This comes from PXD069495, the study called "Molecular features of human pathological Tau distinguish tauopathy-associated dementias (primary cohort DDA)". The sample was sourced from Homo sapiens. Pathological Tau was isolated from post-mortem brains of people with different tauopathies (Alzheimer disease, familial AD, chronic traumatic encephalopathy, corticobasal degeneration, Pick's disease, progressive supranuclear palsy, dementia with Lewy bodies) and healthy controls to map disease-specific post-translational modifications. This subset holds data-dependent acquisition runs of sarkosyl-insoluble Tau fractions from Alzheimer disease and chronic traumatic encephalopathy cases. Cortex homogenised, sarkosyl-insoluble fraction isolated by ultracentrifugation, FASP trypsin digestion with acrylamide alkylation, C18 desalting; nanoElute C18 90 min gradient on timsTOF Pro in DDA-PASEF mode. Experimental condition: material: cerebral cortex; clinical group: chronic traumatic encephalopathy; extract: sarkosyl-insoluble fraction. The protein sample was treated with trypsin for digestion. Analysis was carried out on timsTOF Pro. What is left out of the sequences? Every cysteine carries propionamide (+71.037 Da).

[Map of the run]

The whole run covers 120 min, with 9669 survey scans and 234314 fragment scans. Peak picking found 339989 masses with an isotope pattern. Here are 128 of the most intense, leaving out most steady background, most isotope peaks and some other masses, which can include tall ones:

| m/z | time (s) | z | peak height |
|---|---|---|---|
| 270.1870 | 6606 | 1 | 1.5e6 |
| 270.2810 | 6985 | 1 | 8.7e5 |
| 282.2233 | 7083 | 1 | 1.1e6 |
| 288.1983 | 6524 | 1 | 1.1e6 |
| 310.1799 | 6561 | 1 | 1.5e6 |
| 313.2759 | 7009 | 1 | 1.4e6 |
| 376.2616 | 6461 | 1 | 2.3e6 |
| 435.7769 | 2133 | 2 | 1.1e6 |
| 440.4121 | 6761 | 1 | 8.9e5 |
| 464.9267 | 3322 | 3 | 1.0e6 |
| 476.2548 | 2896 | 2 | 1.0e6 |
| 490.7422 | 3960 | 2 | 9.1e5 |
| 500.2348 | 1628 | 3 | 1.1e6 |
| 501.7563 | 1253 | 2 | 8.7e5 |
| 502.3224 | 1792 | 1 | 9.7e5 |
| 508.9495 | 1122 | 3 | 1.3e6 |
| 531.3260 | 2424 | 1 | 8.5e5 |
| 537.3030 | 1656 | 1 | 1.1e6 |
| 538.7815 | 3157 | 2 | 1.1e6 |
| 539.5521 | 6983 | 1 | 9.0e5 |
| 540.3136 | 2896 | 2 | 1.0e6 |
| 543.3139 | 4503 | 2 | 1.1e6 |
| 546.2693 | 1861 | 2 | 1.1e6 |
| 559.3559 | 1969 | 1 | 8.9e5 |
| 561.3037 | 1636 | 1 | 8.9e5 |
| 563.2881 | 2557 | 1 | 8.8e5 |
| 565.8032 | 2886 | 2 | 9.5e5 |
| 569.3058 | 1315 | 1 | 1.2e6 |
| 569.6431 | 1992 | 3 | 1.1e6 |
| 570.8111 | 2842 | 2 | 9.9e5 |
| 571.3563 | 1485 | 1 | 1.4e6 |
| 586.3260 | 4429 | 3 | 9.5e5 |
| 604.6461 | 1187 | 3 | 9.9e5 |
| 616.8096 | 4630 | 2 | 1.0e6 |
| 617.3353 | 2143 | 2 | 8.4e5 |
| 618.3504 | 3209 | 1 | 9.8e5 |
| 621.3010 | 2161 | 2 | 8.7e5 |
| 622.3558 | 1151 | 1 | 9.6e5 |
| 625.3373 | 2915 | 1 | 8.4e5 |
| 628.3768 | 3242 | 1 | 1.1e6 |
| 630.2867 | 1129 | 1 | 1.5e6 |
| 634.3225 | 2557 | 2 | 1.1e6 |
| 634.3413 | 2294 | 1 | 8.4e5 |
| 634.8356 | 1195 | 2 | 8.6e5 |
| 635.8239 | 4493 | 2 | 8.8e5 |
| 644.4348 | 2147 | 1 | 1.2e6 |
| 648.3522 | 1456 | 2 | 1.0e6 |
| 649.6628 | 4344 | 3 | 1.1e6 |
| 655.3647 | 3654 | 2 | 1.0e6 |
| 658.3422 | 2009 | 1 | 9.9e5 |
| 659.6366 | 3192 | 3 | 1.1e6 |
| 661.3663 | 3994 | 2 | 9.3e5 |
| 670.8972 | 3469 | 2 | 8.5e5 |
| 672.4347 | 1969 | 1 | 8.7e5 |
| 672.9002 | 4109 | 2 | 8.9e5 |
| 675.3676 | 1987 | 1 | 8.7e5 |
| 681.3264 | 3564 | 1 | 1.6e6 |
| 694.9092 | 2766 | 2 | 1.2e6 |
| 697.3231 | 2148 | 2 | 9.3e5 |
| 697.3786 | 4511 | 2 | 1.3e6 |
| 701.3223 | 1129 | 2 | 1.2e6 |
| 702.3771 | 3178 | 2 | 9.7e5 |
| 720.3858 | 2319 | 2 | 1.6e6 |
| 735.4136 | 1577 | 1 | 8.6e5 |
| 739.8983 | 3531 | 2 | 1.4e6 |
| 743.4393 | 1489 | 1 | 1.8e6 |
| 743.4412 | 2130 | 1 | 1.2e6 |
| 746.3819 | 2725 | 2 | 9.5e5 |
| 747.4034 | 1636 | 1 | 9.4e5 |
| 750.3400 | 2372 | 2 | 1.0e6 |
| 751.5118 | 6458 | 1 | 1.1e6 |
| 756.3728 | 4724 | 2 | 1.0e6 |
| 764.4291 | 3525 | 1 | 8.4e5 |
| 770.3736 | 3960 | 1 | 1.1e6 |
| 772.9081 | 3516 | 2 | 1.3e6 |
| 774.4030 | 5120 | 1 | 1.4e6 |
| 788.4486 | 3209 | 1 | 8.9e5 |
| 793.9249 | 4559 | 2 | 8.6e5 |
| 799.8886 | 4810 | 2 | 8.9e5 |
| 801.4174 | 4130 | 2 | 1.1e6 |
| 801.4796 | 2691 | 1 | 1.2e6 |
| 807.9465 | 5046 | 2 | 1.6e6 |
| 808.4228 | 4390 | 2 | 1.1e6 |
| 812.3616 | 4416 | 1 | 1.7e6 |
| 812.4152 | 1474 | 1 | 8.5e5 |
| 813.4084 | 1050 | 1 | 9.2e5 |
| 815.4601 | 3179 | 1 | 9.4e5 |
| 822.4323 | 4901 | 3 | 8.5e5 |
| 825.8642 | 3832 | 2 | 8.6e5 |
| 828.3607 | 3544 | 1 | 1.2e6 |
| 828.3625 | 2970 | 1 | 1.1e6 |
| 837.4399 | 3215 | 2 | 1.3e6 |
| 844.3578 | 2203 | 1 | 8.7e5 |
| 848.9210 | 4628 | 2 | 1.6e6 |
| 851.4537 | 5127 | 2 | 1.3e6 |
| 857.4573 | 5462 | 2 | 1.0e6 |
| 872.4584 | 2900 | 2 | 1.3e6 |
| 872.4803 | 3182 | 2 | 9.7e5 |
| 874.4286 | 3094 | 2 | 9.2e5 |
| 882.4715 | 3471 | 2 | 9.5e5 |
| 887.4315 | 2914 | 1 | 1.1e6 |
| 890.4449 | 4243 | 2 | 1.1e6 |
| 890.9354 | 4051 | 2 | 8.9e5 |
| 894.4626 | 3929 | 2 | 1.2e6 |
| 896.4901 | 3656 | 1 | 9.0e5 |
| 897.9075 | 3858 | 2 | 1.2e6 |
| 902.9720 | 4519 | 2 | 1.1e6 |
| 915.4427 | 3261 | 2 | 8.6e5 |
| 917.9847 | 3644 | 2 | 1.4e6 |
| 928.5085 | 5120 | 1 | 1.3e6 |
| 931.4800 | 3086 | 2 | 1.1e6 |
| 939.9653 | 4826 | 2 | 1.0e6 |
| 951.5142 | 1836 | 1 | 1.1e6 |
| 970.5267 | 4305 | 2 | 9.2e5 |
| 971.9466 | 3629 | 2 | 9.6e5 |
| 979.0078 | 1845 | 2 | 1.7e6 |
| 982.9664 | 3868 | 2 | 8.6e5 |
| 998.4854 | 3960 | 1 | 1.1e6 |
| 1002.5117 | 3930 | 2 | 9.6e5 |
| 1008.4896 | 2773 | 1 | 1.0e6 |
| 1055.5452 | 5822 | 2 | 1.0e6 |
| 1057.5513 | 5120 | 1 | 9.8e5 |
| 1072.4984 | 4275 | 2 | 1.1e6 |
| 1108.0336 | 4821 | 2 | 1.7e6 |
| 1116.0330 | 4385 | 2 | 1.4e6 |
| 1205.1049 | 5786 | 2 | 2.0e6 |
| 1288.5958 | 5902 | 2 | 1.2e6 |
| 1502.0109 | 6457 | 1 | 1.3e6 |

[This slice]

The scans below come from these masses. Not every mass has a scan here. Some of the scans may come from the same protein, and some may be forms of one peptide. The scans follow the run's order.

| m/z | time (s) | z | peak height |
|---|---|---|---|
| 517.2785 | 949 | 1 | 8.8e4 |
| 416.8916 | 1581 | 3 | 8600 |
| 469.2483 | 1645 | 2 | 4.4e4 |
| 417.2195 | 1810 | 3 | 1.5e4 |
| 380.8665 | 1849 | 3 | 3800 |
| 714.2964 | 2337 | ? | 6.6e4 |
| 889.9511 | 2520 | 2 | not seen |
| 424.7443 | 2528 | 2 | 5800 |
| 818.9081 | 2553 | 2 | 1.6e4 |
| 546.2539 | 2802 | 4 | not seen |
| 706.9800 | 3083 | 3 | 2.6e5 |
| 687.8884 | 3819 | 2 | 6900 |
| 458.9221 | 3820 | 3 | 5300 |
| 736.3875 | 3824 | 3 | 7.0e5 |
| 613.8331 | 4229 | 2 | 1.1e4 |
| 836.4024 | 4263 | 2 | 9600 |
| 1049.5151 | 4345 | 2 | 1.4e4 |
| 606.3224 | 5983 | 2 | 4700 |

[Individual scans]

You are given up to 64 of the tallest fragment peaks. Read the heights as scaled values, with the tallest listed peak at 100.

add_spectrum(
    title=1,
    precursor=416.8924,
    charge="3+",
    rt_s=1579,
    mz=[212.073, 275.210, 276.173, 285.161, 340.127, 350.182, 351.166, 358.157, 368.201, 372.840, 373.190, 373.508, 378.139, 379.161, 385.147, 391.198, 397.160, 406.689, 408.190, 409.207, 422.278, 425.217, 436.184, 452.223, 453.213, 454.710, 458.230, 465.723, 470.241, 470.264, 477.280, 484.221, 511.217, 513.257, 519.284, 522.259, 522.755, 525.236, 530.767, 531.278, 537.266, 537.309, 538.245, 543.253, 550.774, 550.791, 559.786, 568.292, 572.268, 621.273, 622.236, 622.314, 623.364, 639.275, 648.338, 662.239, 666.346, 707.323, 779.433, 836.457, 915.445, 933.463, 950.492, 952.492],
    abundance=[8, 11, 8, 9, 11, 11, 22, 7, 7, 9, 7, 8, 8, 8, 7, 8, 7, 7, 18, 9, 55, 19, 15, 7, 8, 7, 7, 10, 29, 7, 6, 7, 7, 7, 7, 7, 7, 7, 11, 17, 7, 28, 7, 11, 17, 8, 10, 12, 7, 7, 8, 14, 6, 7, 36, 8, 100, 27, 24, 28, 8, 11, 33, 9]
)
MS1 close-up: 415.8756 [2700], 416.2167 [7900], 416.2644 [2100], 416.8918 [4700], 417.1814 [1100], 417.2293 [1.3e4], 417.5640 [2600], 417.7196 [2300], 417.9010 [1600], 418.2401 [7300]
Peak assignments:
* 275.210 = y_2 +KK
* 422.278 = y_3 +F
* 537.309 = y_4 +D
* 666.346 = y_5 +E
* 779.433 = y_6 +I
* 836.457 = y_7 +G
* 950.492 = y_8 +N
* 568.292 = y_10²⁺ +GQ
* 470.241 = b_5
* 519.284 = y_4-H2O
* 648.338 = y_5-H2O
* 933.463 = y_8-NH3
* 530.767 = y_9-H2O²⁺
* 559.786 = y_10-NH3²⁺
* 452.223 = b_5-H2O
* 453.213 = b_5-NH3
* 276.173 = FK internal
* 391.198 = DFK internal
Peptide: LGQNGIEDFKK
Confidence in the match: high, 99%
Runners-up: none

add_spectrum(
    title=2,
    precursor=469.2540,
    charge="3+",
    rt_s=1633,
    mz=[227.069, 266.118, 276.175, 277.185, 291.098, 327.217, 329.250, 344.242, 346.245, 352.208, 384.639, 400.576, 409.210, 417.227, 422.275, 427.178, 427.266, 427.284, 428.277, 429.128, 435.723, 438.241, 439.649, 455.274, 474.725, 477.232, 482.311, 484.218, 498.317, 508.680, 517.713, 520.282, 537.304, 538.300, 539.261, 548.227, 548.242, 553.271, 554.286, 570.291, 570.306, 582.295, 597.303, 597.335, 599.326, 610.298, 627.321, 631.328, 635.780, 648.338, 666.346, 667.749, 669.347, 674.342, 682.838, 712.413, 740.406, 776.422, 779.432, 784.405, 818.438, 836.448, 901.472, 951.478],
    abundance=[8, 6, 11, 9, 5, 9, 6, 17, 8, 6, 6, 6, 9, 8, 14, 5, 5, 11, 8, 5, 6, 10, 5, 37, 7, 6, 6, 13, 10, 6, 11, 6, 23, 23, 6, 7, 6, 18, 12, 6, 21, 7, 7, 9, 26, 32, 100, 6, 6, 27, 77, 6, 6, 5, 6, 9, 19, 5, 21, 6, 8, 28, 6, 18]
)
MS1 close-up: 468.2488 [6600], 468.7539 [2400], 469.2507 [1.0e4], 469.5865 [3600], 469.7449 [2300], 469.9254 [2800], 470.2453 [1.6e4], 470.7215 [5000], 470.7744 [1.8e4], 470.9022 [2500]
Relative to scan 1, the neutral mass is about 157.08 Da heavier. Shared peaks include that scan's y_3, y_4, y_5, y_6 and y_7. Shifted by that mass: that scan's b_5 to 627.321 (b_6 here).
Peak assignments:
* 422.275 = y_3 +FKK
* 537.304 = y_4 +D
* 666.346 = y_5 +E
* 779.432 = y_6 +I
* 836.448 = y_7 +G
* 951.478 = y_8 +N[+0.9840]
* 327.217 = b_3 +RLG
* 455.274 = b_4 +Q
* 570.306 = b_5 +N[+0.9840]
* 627.321 = b_6 +G
* 740.406 = b_7 +I
* 520.282 = y_4-NH3
* 648.338 = y_5-H2O
* 818.438 = y_7-H2O
* 438.241 = b_4-NH3
* 553.271 = b_5-NH3
* 610.298 = b_6-NH3
* 599.326 = a_6
* 712.413 = a_7
Peptide: RLGQN[+0.9840]GIEDFKK
Confidence in the match: high, 99%
Runners-up: none

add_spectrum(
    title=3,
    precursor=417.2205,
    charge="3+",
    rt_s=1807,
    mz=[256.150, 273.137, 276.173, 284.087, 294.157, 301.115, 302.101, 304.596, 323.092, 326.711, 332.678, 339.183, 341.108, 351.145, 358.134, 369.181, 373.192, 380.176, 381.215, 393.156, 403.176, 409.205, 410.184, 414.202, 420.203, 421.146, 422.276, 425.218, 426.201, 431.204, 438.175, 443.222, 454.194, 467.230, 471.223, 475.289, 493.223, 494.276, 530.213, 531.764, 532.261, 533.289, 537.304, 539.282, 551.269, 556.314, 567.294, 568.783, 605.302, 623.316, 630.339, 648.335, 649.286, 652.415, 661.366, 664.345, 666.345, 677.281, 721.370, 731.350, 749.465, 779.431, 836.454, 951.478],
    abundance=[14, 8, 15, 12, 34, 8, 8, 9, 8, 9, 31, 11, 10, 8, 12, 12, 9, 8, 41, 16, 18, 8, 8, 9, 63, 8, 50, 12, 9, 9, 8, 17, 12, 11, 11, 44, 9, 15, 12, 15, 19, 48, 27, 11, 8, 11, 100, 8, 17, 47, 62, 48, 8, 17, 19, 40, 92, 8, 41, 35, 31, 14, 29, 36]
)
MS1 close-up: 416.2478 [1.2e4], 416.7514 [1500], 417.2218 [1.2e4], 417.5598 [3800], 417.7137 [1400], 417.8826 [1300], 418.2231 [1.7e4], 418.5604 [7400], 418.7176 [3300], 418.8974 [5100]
Compared with scan 1, the neutral mass is about 0.98 Da heavier. The peaks in common include scan 1's y_3, y_4, y_5, y_6 and y_7. Shifted by that mass, divided by the ion's charge: scan 1's b_5 to 471.223, y_8 to 951.478, y_10²⁺ to 568.783.
Peak assignments:
* 422.276 = y_3 +FKK
* 537.304 = y_4 +D
* 666.345 = y_5 +E
* 779.431 = y_6 +I
* 836.454 = y_7 +G
* 951.478 = y_8 +N[+0.9840]
* 568.783 = y_10²⁺ +GQ
* 414.202 = b_4
* 471.223 = b_5 +G
* 648.335 = y_5-H2O
* 381.215 = y_6-H2O²⁺
* 531.764 = y_9-NH3²⁺
* 454.194 = b_5-NH3
* 443.222 = a_5
* 301.115 = GQN[+0.9840] internal
* 358.134 = GQN[+0.9840]G internal
* 532.261 = y_9-NH3²⁺+i
Peptide: LGQN[+0.9840]GIEDFKK
Confidence in the match: high, 98%
Runners-up: none

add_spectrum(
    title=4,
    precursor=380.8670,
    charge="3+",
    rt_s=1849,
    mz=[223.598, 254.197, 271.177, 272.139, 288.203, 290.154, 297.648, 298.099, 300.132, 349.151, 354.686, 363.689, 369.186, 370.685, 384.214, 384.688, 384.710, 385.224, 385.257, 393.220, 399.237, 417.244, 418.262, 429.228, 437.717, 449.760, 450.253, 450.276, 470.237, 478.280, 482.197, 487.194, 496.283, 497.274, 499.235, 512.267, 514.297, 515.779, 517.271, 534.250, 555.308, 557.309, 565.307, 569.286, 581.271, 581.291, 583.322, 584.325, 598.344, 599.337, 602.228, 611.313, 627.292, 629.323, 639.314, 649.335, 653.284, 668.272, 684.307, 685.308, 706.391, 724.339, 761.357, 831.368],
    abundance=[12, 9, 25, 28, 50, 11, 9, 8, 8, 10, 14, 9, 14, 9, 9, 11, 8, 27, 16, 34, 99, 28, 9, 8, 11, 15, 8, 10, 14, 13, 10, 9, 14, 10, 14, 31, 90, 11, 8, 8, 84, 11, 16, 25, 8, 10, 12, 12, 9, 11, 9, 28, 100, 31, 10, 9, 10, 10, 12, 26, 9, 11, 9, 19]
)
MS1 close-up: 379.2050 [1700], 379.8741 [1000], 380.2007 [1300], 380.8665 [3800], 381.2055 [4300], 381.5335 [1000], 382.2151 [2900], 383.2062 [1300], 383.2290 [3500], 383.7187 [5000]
Peak assignments:
* 288.203 = y_2 +LR
* 417.244 = y_3 +E
* 514.297 = y_4 +P
* 629.323 = y_5 +D
* 393.220 = y_6²⁺ +R
* 449.760 = y_7²⁺ +L
* 512.267 = b_4
* 627.292 = b_5 +D
* 724.339 = b_6 +P
* 271.177 = y_2-NH3
* 399.237 = y_3-H2O
* 496.283 = y_4-H2O
* 497.274 = y_4-NH3
* 611.313 = y_5-H2O
* 384.214 = y_6-H2O²⁺
* 384.710 = y_6-NH3²⁺
* 369.186 = RDP internal
Peptide: [-18.0106]-EMLRDPELR
Confidence in the match: medium, 75%
Runners-up: none

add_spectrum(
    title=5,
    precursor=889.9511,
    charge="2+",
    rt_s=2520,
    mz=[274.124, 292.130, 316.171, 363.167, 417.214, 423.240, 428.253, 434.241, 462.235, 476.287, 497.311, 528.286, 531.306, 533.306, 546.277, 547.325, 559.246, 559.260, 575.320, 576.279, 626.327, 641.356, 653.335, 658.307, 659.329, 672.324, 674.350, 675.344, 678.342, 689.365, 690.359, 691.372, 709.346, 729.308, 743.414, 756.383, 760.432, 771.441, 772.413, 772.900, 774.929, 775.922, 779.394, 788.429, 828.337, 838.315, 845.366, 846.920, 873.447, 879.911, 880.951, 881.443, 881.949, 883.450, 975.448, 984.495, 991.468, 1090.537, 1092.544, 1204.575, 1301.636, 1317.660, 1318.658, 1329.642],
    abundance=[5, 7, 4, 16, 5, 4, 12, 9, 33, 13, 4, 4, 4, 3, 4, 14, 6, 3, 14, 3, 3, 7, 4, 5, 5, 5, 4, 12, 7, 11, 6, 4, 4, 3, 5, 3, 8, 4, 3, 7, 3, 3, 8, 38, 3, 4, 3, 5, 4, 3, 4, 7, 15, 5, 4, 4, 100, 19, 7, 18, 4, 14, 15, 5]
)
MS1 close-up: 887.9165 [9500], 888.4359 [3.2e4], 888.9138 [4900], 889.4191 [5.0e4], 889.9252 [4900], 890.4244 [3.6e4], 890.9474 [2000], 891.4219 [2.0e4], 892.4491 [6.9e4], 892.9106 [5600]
Peak assignments:
* 476.287 = y_4
* 678.342 = y_6 +SD
* 779.394 = y_7 +T
* 991.468 = y_9 +PD
* 1090.537 = y_10 +V
* 1204.575 = y_11 +N
* 1317.660 = y_12 +L
* 659.329 = y_12²⁺
* 772.900 = y_15²⁺ +GAV
* 292.130 = b_3 +FSG
* 363.167 = b_4 +A
* 462.235 = b_5 +V
* 575.320 = b_6 +L
* 689.365 = b_7 +N
* 788.429 = b_8 +V
* 434.241 = a_5
* 547.325 = a_6
* 760.432 = a_8
* 880.951 = p-H2O²⁺
* 881.443 = p-NH3²⁺
* 1318.658 = y_12+i
Peptide: FSGAVLNVPDTSDNSKK
Confidence in the match: high, 99%
Runners-up: none

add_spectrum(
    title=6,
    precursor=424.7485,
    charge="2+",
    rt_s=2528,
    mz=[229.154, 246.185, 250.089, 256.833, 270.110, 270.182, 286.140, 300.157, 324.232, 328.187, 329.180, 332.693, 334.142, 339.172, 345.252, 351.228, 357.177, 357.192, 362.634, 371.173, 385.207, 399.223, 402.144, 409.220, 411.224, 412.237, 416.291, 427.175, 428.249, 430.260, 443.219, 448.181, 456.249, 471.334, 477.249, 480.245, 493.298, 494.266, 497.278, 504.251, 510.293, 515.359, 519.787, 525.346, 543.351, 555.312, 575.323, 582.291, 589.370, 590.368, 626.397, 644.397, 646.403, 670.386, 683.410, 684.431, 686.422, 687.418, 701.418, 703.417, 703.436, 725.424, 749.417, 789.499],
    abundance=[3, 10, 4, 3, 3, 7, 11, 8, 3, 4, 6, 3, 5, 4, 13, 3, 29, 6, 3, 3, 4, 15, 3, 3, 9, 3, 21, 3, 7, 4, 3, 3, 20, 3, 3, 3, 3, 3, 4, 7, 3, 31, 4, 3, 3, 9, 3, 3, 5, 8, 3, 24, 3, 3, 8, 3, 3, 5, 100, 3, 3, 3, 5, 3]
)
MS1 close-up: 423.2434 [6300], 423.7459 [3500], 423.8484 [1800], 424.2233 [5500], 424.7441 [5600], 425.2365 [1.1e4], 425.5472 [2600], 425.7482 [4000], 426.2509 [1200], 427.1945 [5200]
Peak assignments:
* 246.185 = y_2 +VK
* 345.252 = y_3 +V
* 416.291 = y_4 +A
* 515.359 = y_5 +V
* 644.397 = y_6 +E
* 701.418 = y_7 +G
* 334.142 = b_3 +FGE
* 504.251 = b_5 +VA
* 229.154 = y_2-NH3
* 626.397 = y_6-H2O
* 683.410 = y_7-H2O
* 270.182 = VAV internal
* 286.140 = GEV internal
* 300.157 = EVA internal
* 357.177 = GEVA internal
Peptide: FGEVAVVK
Confidence in the match: high, 99%
Runners-up: none

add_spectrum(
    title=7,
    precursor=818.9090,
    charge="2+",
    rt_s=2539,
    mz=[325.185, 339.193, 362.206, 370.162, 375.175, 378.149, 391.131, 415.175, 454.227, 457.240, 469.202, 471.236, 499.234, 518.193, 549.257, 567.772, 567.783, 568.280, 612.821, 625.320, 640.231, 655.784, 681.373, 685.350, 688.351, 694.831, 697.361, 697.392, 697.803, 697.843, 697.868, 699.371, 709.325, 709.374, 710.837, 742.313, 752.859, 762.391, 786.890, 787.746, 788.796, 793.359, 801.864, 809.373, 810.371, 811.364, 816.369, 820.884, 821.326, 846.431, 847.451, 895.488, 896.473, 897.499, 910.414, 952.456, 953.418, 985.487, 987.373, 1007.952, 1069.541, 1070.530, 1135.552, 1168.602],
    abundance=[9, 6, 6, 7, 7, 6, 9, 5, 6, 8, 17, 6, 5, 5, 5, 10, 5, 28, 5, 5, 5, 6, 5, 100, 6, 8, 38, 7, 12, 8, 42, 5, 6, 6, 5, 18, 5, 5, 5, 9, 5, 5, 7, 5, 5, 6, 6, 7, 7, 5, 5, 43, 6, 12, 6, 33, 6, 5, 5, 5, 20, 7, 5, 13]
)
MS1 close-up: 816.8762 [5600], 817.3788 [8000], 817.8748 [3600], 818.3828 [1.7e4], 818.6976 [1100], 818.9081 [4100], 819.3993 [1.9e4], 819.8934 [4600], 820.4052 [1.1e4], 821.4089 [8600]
Peak assignments:
* 362.206 = y_3 +QSK
* 685.350 = y_6 +PPE
* 895.488 = y_8 +PI
* 1069.541 = y_9 +C
* 1168.602 = y_10 +V
* 697.361 = y_12²⁺ +PQ
* 469.202 = b_5
* 568.280 = b_6 +V
* 742.313 = b_7 +C
* 952.456 = b_9 +PI
* 688.351 = y_12-H2O²⁺
* 325.185 = PQV internal
* 499.234 = PQVC internal
* 709.374 = PQVCPI internal
Peptide: DGAPQVCPIPPEQSK
Confidence in the match: fairly high, 90%
Runners-up: none

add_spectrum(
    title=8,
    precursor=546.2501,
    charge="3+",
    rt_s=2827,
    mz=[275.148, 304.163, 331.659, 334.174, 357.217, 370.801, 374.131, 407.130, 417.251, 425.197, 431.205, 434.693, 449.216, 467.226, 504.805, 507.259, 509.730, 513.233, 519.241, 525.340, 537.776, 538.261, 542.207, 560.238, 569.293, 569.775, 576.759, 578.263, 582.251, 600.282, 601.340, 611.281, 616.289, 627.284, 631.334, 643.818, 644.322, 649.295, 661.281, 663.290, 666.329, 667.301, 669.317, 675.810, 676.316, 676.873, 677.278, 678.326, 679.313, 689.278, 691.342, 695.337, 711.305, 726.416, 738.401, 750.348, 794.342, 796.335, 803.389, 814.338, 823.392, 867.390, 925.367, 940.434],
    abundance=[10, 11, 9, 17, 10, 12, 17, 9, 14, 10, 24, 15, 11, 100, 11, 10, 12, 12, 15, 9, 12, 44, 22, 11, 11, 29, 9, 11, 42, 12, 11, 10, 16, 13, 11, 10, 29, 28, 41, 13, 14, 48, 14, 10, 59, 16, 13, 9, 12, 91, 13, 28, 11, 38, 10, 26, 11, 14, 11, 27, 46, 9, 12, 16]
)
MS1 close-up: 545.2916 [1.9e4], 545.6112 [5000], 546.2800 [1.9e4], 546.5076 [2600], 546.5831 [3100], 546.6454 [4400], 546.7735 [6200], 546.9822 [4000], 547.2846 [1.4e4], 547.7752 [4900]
Peak assignments:
* 304.163 = y_2 +ER
* 467.226 = y_3 +Y
* 538.261 = y_4 +A
* 667.301 = y_5 +E
* 814.338 = y_6 +M[+15.9949]
* 582.251 = b_5
* 695.337 = b_6 +L
* 823.392 = b_7 +Q
* 449.216 = y_3-H2O
* 649.295 = y_5-H2O
* 796.335 = y_6-H2O
* 925.367 = y_7-NH3
* 519.241 = y_8-H2O²⁺
* 576.759 = b_10-H2O²⁺
Peptide: DLEHSLQM[+15.9949]EAYER
Confidence in the match: high, 99%
Runners-up: none
Likely also present: FPAEDEFPDLSAHNNHM[+15.9949]AK (4+, m/z 547.25): b_5 560.238, y_5 616.289, b_6 689.278, y_7 867.390

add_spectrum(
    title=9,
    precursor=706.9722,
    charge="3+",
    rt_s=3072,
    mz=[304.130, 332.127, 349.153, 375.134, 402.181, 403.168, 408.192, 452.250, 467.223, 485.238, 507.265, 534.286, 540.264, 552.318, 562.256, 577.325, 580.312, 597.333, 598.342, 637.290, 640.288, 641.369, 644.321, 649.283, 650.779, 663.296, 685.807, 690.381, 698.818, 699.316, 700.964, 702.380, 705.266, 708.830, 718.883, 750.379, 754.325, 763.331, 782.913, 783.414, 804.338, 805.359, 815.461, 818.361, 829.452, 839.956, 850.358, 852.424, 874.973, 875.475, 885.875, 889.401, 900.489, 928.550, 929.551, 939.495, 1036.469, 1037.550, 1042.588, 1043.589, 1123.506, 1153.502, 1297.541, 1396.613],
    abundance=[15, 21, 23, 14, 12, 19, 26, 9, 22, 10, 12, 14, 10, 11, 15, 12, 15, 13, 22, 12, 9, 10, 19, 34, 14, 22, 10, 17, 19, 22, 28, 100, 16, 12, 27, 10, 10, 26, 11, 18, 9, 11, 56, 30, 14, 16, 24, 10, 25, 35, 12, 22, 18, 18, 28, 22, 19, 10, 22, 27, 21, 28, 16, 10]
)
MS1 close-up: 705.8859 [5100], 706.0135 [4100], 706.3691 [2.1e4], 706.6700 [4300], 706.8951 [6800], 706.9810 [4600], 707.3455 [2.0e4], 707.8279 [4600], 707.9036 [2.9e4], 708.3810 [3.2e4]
Peak assignments:
* 408.192 = y_3 +SCK
* 507.265 = y_4 +V
* 644.321 = y_5 +H
* 818.361 = y_6 +C
* 889.401 = y_7 +A
* 1036.469 = y_8 +F
* 1123.506 = y_9 +S
* 562.256 = y_9²⁺
* 1297.541 = y_10 +C
* 649.283 = y_10²⁺
* 1396.613 = y_11 +V
* 698.818 = y_11²⁺
* 763.331 = y_12²⁺ +E
* 850.358 = y_13²⁺ +C
* 885.875 = y_14²⁺ +A
* 349.153 = b_3 +QGY
* 304.130 = y_2-NH3
* 754.325 = y_12-H2O²⁺
* 332.127 = b_3-NH3
* 402.181 = b_4-H2O
* 403.168 = b_4-NH3
* 705.266 = b_6-H2O
* 804.338 = b_7-H2O
* 700.964 = p-H2O³⁺
* 375.134 = ACE internal
* 699.316 = y_11²⁺+i
Peptide: QGYACEVCSFACHVSCK
Confidence in the match: high, 99%
Runners-up: none
Likely also present: GALQNIIPASTGAAK (2+, m/z 706.40): y_6 534.286, b_6 597.333, y_8 702.380, y_9 815.461, y_10 928.550, y_11 1042.588

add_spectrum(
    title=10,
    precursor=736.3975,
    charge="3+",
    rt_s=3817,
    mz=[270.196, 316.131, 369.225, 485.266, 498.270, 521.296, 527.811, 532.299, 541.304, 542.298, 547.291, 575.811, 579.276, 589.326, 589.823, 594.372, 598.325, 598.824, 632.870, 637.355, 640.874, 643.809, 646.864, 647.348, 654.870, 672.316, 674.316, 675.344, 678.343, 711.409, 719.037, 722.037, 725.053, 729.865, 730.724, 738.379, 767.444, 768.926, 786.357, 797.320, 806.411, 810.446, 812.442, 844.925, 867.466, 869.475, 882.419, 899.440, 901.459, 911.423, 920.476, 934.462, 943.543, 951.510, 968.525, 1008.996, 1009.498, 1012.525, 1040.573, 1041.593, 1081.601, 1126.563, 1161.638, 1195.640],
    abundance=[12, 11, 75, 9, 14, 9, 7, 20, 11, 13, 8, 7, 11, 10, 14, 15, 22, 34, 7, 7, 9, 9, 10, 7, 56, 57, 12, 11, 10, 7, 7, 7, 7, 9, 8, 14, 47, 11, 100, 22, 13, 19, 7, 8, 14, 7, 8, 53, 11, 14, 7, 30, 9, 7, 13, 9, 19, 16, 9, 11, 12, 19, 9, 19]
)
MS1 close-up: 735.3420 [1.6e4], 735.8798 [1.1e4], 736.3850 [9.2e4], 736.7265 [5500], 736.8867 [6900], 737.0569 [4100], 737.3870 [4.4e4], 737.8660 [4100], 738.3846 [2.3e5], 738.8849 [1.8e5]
Peak assignments:
* 369.225 = y_3 +PPR
* 498.270 = y_4 +E
* 672.316 = y_5 +C
* 786.357 = y_6 +N
* 899.440 = y_7 +L
* 1012.525 = y_8 +L
* 1126.563 = y_9 +N
* 270.196 = b_2 +IR
* 594.372 = b_5 +PLN
* 810.446 = b_7 +SE
* 867.466 = b_8 +G
* 968.525 = b_9 +T
* 1081.601 = b_10 +L
* 541.304 = b_10²⁺
* 1195.640 = b_11 +N
* 598.325 = b_11²⁺
* 654.870 = b_12²⁺ +L
* 711.409 = b_13²⁺ +L
* 882.419 = y_7-NH3
* 532.299 = b_10-H2O²⁺
* 589.326 = b_11-H2O²⁺
* 730.724 = p-NH3³⁺
* 589.823 = b_11-H2O²⁺+i
Peptide: IRPLNSEGTLNLLNCEPPR
Confidence in the match: high, 99%
Runners-up: none

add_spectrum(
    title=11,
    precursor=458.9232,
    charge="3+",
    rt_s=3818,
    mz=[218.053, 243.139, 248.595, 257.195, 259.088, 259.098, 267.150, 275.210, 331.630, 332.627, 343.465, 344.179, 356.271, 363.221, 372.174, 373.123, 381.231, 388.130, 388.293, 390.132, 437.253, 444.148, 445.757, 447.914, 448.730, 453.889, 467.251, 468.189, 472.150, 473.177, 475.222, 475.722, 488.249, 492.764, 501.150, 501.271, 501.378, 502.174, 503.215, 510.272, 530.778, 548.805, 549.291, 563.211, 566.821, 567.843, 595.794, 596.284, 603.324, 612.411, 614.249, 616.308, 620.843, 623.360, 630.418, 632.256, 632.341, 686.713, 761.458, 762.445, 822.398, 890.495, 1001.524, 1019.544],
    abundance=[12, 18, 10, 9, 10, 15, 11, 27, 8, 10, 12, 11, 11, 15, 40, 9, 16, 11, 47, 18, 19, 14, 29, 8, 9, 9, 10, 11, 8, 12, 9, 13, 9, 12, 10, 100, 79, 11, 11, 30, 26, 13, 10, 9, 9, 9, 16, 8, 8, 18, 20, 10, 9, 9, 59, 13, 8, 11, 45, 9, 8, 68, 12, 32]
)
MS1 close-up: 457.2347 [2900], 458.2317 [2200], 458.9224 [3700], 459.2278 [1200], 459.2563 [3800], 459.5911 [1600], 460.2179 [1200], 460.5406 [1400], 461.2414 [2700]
Peak assignments:
* 275.210 = y_2 +KK
* 388.293 = y_3 +L
* 501.378 = y_4 +I
* 630.418 = y_5 +E
* 761.458 = y_6 +M
* 381.231 = y_6²⁺
* 890.495 = y_7 +E
* 445.757 = y_7²⁺
* 1019.544 = y_8 +E
* 510.272 = y_8²⁺
* 566.821 = y_9²⁺ +L
* 623.360 = y_10²⁺ +L
* 257.195 = y_2-H2O
* 612.411 = y_5-H2O
* 1001.524 = y_8-H2O
* 501.271 = y_8-H2O²⁺
* 467.251 = b_4-H2O
* 596.284 = b_5-H2O
* 372.174 = LEE internal
* 390.132 = EEM internal
* 503.215 = LEEM internal
Peptide: ELLEEMEILKK
Confidence in the match: high, 99%
Runners-up: none

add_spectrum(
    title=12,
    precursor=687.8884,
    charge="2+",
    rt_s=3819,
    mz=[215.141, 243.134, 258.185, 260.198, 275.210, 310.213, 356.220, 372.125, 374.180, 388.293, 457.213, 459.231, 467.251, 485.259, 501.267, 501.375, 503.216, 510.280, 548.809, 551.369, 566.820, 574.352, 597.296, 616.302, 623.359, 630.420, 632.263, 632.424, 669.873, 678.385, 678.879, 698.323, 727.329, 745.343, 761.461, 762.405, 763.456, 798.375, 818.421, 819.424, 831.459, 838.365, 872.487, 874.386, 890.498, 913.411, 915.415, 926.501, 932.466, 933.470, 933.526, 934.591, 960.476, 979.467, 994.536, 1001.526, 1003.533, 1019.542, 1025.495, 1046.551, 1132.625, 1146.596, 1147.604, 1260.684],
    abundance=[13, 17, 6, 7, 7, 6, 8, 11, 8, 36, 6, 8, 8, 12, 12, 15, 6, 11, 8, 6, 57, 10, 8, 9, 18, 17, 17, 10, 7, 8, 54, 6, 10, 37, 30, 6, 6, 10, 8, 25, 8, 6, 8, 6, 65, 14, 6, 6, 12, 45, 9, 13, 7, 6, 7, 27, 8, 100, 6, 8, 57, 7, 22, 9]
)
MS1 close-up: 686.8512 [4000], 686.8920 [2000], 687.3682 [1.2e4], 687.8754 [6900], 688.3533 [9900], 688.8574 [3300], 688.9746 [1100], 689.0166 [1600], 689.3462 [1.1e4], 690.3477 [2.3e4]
The same neutral mass as scan 11, in a different charge state and at about the same time. Recurring here: that scan's y_4, y_5, y_6, y_7, y_8, y_8²⁺, y_9²⁺ and y_10²⁺.
Peak assignments:
* 275.210 = y_2 +KK
* 388.293 = y_3 +L
* 501.375 = y_4 +I
* 630.420 = y_5 +E
* 761.461 = y_6 +M
* 890.498 = y_7 +E
* 1019.542 = y_8 +E
* 510.280 = y_8²⁺
* 1132.625 = y_9 +L
* 566.820 = y_9²⁺
* 623.359 = y_10²⁺ +L
* 243.134 = b_2 +EL
* 356.220 = b_3 +L
* 485.259 = b_4 +E
* 745.343 = b_6 +EM
* 874.386 = b_7 +E
* 258.185 = y_2-NH3
* 872.487 = y_7-H2O
* 1001.526 = y_8-H2O
* 501.267 = y_8-H2O²⁺
* 467.251 = b_4-H2O
* 727.329 = b_6-H2O
* 215.141 = a_2
* 678.879 = p-H2O²⁺
* 503.216 = LEEM internal
Peptide: ELLEEMEILKK
Confidence in the match: high, 99%
Runners-up: none

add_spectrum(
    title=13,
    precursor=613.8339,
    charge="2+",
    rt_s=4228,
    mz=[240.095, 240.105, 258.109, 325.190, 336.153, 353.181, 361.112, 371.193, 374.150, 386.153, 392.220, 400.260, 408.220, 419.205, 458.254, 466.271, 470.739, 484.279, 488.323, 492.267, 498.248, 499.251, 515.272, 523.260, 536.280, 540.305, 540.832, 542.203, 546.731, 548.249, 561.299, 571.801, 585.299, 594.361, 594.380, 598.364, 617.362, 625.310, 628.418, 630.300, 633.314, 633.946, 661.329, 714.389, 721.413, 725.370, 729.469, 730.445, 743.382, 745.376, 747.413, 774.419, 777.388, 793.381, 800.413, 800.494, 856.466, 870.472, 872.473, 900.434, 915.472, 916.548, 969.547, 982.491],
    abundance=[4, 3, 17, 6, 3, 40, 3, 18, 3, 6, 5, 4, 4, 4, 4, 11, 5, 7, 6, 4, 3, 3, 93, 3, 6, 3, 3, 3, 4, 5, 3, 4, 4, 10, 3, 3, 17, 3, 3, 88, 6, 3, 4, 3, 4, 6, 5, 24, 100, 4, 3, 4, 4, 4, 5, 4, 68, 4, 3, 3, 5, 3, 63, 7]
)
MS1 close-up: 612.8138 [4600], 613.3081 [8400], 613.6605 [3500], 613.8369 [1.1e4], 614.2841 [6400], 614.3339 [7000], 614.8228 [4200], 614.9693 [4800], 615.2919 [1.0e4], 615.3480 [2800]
Peak assignments:
* 458.254 = y_3 +PWR
* 515.272 = y_4 +G
* 630.300 = y_5 +D
* 743.382 = y_6 +L
* 856.466 = y_7 +L
* 969.547 = y_8 +L
* 258.109 = b_2 +EQ
* 371.193 = b_3 +L
* 484.279 = b_4 +L
* 498.248 = y_4-NH3
* 725.370 = y_6-H2O
* 540.305 = y_9-H2O²⁺
* 240.095 = b_2-H2O
* 353.181 = b_3-H2O
* 466.271 = b_4-H2O
Peptide: EQLLLDGPWR
Confidence in the match: high, 99%
Runners-up: none

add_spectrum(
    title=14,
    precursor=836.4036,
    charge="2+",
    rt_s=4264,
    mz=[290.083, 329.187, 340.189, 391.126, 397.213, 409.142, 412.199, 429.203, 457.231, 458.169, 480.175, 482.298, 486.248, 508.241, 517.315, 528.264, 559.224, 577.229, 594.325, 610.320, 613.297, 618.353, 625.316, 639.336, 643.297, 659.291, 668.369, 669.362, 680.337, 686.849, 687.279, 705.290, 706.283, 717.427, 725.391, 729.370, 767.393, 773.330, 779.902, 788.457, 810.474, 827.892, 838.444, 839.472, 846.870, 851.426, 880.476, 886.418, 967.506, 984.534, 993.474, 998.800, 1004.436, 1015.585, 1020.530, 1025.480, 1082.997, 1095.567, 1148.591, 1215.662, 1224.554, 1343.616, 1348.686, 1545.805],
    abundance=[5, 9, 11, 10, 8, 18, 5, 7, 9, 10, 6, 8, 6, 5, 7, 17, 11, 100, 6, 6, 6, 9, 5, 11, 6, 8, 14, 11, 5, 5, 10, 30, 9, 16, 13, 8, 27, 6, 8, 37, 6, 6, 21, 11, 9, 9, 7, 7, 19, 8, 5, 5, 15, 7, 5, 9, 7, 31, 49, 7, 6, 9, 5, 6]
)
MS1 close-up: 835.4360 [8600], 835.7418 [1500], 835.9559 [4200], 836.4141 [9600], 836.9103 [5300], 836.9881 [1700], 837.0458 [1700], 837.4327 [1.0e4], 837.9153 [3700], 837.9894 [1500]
Peak assignments:
* 409.142 = y_3 +CDT
* 480.175 = y_4 +A
* 577.229 = y_5 +P
* 705.290 = y_6 +Q
* 1004.436 = y_9 +GLE
* 1343.616 = y_12 +PLE
* 329.187 = b_3 +SQL
* 668.369 = b_6 +PLE
* 725.391 = b_7 +G
* 967.506 = b_9 +LE
* 1095.567 = b_10 +Q
* 391.126 = y_3-H2O
* 559.224 = y_5-H2O
* 687.279 = y_6-H2O
* 827.892 = p-NH3²⁺
* 340.189 = PLE internal
* 458.169 = PACD internal
* 639.336 = PLEGLE internal
Peptide: SQLPLEGLEQPACDT
Confidence in the match: high, 99%
Runners-up: none

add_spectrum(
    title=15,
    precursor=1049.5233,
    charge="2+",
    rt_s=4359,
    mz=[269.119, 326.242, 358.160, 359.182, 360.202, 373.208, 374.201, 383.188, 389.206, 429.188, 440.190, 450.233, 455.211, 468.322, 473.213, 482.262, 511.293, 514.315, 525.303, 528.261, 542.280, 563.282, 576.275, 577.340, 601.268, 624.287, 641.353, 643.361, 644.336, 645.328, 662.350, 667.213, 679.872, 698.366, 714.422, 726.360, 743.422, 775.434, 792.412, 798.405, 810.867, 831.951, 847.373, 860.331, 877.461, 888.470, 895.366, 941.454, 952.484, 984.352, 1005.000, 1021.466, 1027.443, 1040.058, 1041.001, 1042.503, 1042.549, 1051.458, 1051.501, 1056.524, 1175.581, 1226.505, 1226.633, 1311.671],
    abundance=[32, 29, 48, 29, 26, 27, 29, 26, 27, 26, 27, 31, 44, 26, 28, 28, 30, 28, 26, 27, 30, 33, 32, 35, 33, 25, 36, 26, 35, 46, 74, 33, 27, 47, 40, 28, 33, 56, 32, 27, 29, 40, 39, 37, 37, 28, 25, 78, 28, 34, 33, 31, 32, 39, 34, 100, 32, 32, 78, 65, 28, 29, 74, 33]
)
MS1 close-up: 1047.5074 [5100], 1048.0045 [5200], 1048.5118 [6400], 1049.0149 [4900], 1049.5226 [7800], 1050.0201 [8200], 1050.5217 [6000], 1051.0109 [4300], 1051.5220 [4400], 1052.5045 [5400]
Peak assignments:
* 941.454 = y_8
* 1042.503 = y_9 +T
* 1226.633 = y_11 +LA
* 358.160 = b_3 +LED
* 528.261 = b_5 +VA
* 641.353 = b_6 +L
* 698.366 = b_7 +G
* 1056.524 = b_10 +CLA
* 1041.001 = p-NH3²⁺
* 373.208 = LATS internal
Peptide: LEDVALGCLATSNTEYLSK
Confidence in the match: fairly high, 90%
Runners-up: none

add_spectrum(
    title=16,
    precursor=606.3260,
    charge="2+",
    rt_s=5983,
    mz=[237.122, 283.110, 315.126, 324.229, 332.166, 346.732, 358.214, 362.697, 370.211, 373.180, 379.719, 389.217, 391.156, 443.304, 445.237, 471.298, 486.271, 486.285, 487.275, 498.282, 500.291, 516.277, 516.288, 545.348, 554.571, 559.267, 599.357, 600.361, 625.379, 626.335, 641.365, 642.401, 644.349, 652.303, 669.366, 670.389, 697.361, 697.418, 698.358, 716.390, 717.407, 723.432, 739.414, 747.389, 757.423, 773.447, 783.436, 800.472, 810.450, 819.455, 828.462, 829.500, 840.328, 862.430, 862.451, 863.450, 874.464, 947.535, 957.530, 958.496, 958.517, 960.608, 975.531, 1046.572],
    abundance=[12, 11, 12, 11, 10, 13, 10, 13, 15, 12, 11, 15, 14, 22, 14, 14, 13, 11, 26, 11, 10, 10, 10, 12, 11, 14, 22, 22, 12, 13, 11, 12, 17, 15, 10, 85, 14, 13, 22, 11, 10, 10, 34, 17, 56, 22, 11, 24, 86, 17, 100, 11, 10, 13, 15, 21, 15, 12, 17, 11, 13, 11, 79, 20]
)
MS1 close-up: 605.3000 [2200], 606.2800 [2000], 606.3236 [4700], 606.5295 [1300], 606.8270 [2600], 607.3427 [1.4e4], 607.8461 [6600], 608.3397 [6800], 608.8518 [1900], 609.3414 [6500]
Peak assignments:
* 237.122 = y_2 +AF
* 324.229 = b_3 +LPL
* 471.298 = b_4 +F
* 599.357 = b_5 +Q
* 670.389 = b_6 +A
* 757.423 = b_7 +S
* 828.462 = b_8 +A
* 975.531 = b_9 +F
* 1046.572 = b_10 +A
* 739.414 = b_7-H2O
* 810.450 = b_8-H2O
* 957.530 = b_9-H2O
* 958.496 = b_9-NH3
* 443.304 = a_4
* 642.401 = a_6
* 800.472 = a_8
* 947.535 = a_9
* 358.214 = PLF internal
* 389.217 = LFQ internal
* 486.271 = PLFQ internal
Peptide: LPLFQASAFAF
Confidence in the match: fairly high, 95%
Runners-up: PLLFQASAFAF [very low, 5%]

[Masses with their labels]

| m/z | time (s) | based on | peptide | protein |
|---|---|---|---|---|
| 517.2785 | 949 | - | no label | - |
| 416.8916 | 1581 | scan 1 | LGQNGIEDFKK | CDC42BPB (or a close relative) |
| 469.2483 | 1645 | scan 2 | RLGQN[+0.9840]GIEDFKK | CDC42BPB (or a close relative) |
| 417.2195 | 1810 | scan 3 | LGQN[+0.9840]GIEDFKK | CDC42BPB (or a close relative) |
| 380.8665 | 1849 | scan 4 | [-18.0106]-EMLRDPELR (uncertain) | CDC42BPB, if the peptide is right |
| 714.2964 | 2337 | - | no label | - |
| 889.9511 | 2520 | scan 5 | FSGAVLNVPDTSDNSKK | CDC42BPB |
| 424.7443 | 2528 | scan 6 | FGEVAVVK | CDC42BPB (or a close relative) |
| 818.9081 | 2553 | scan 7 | DGAPQVCPIPPEQSK | CDC42BPB |
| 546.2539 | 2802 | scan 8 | DLEHSLQM[+15.9949]EAYER | CDC42BPB |
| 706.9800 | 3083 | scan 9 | QGYACEVCSFACHVSCK | CDC42BPB |
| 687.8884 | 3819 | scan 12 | ELLEEMEILKK | CDC42BPB |
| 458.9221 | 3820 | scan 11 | ELLEEMEILKK | CDC42BPB |
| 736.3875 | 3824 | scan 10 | IRPLNSEGTLNLLNCEPPR | CDC42BPB |
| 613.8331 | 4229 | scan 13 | EQLLLDGPWR | CDC42BPB |
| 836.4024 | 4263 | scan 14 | SQLPLEGLEQPACDT | CDC42BPB |
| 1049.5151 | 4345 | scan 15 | LEDVALGCLATSNTEYLSK | PDZD8 |
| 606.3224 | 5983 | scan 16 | LPLFQASAFAF | SLC23A2 (or a close relative) |

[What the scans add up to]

- Scans 1, 2, 3, 5, 6, 7, 8, 9, 10, 11, 12, 13 and 14: 11 peptides of Serine/threonine-protein kinase MRCK beta (CDC42BPB, Q9Y5S2). These scans cover residues 11-20, 87-94, 327-338, 433-445, 920-930, 1052-1083, 1503-1521, 1529-1545 and 1697-1711 of its 1711 residues. 3 of the peptides could also come from a close relative. Scan 4 may belong here too.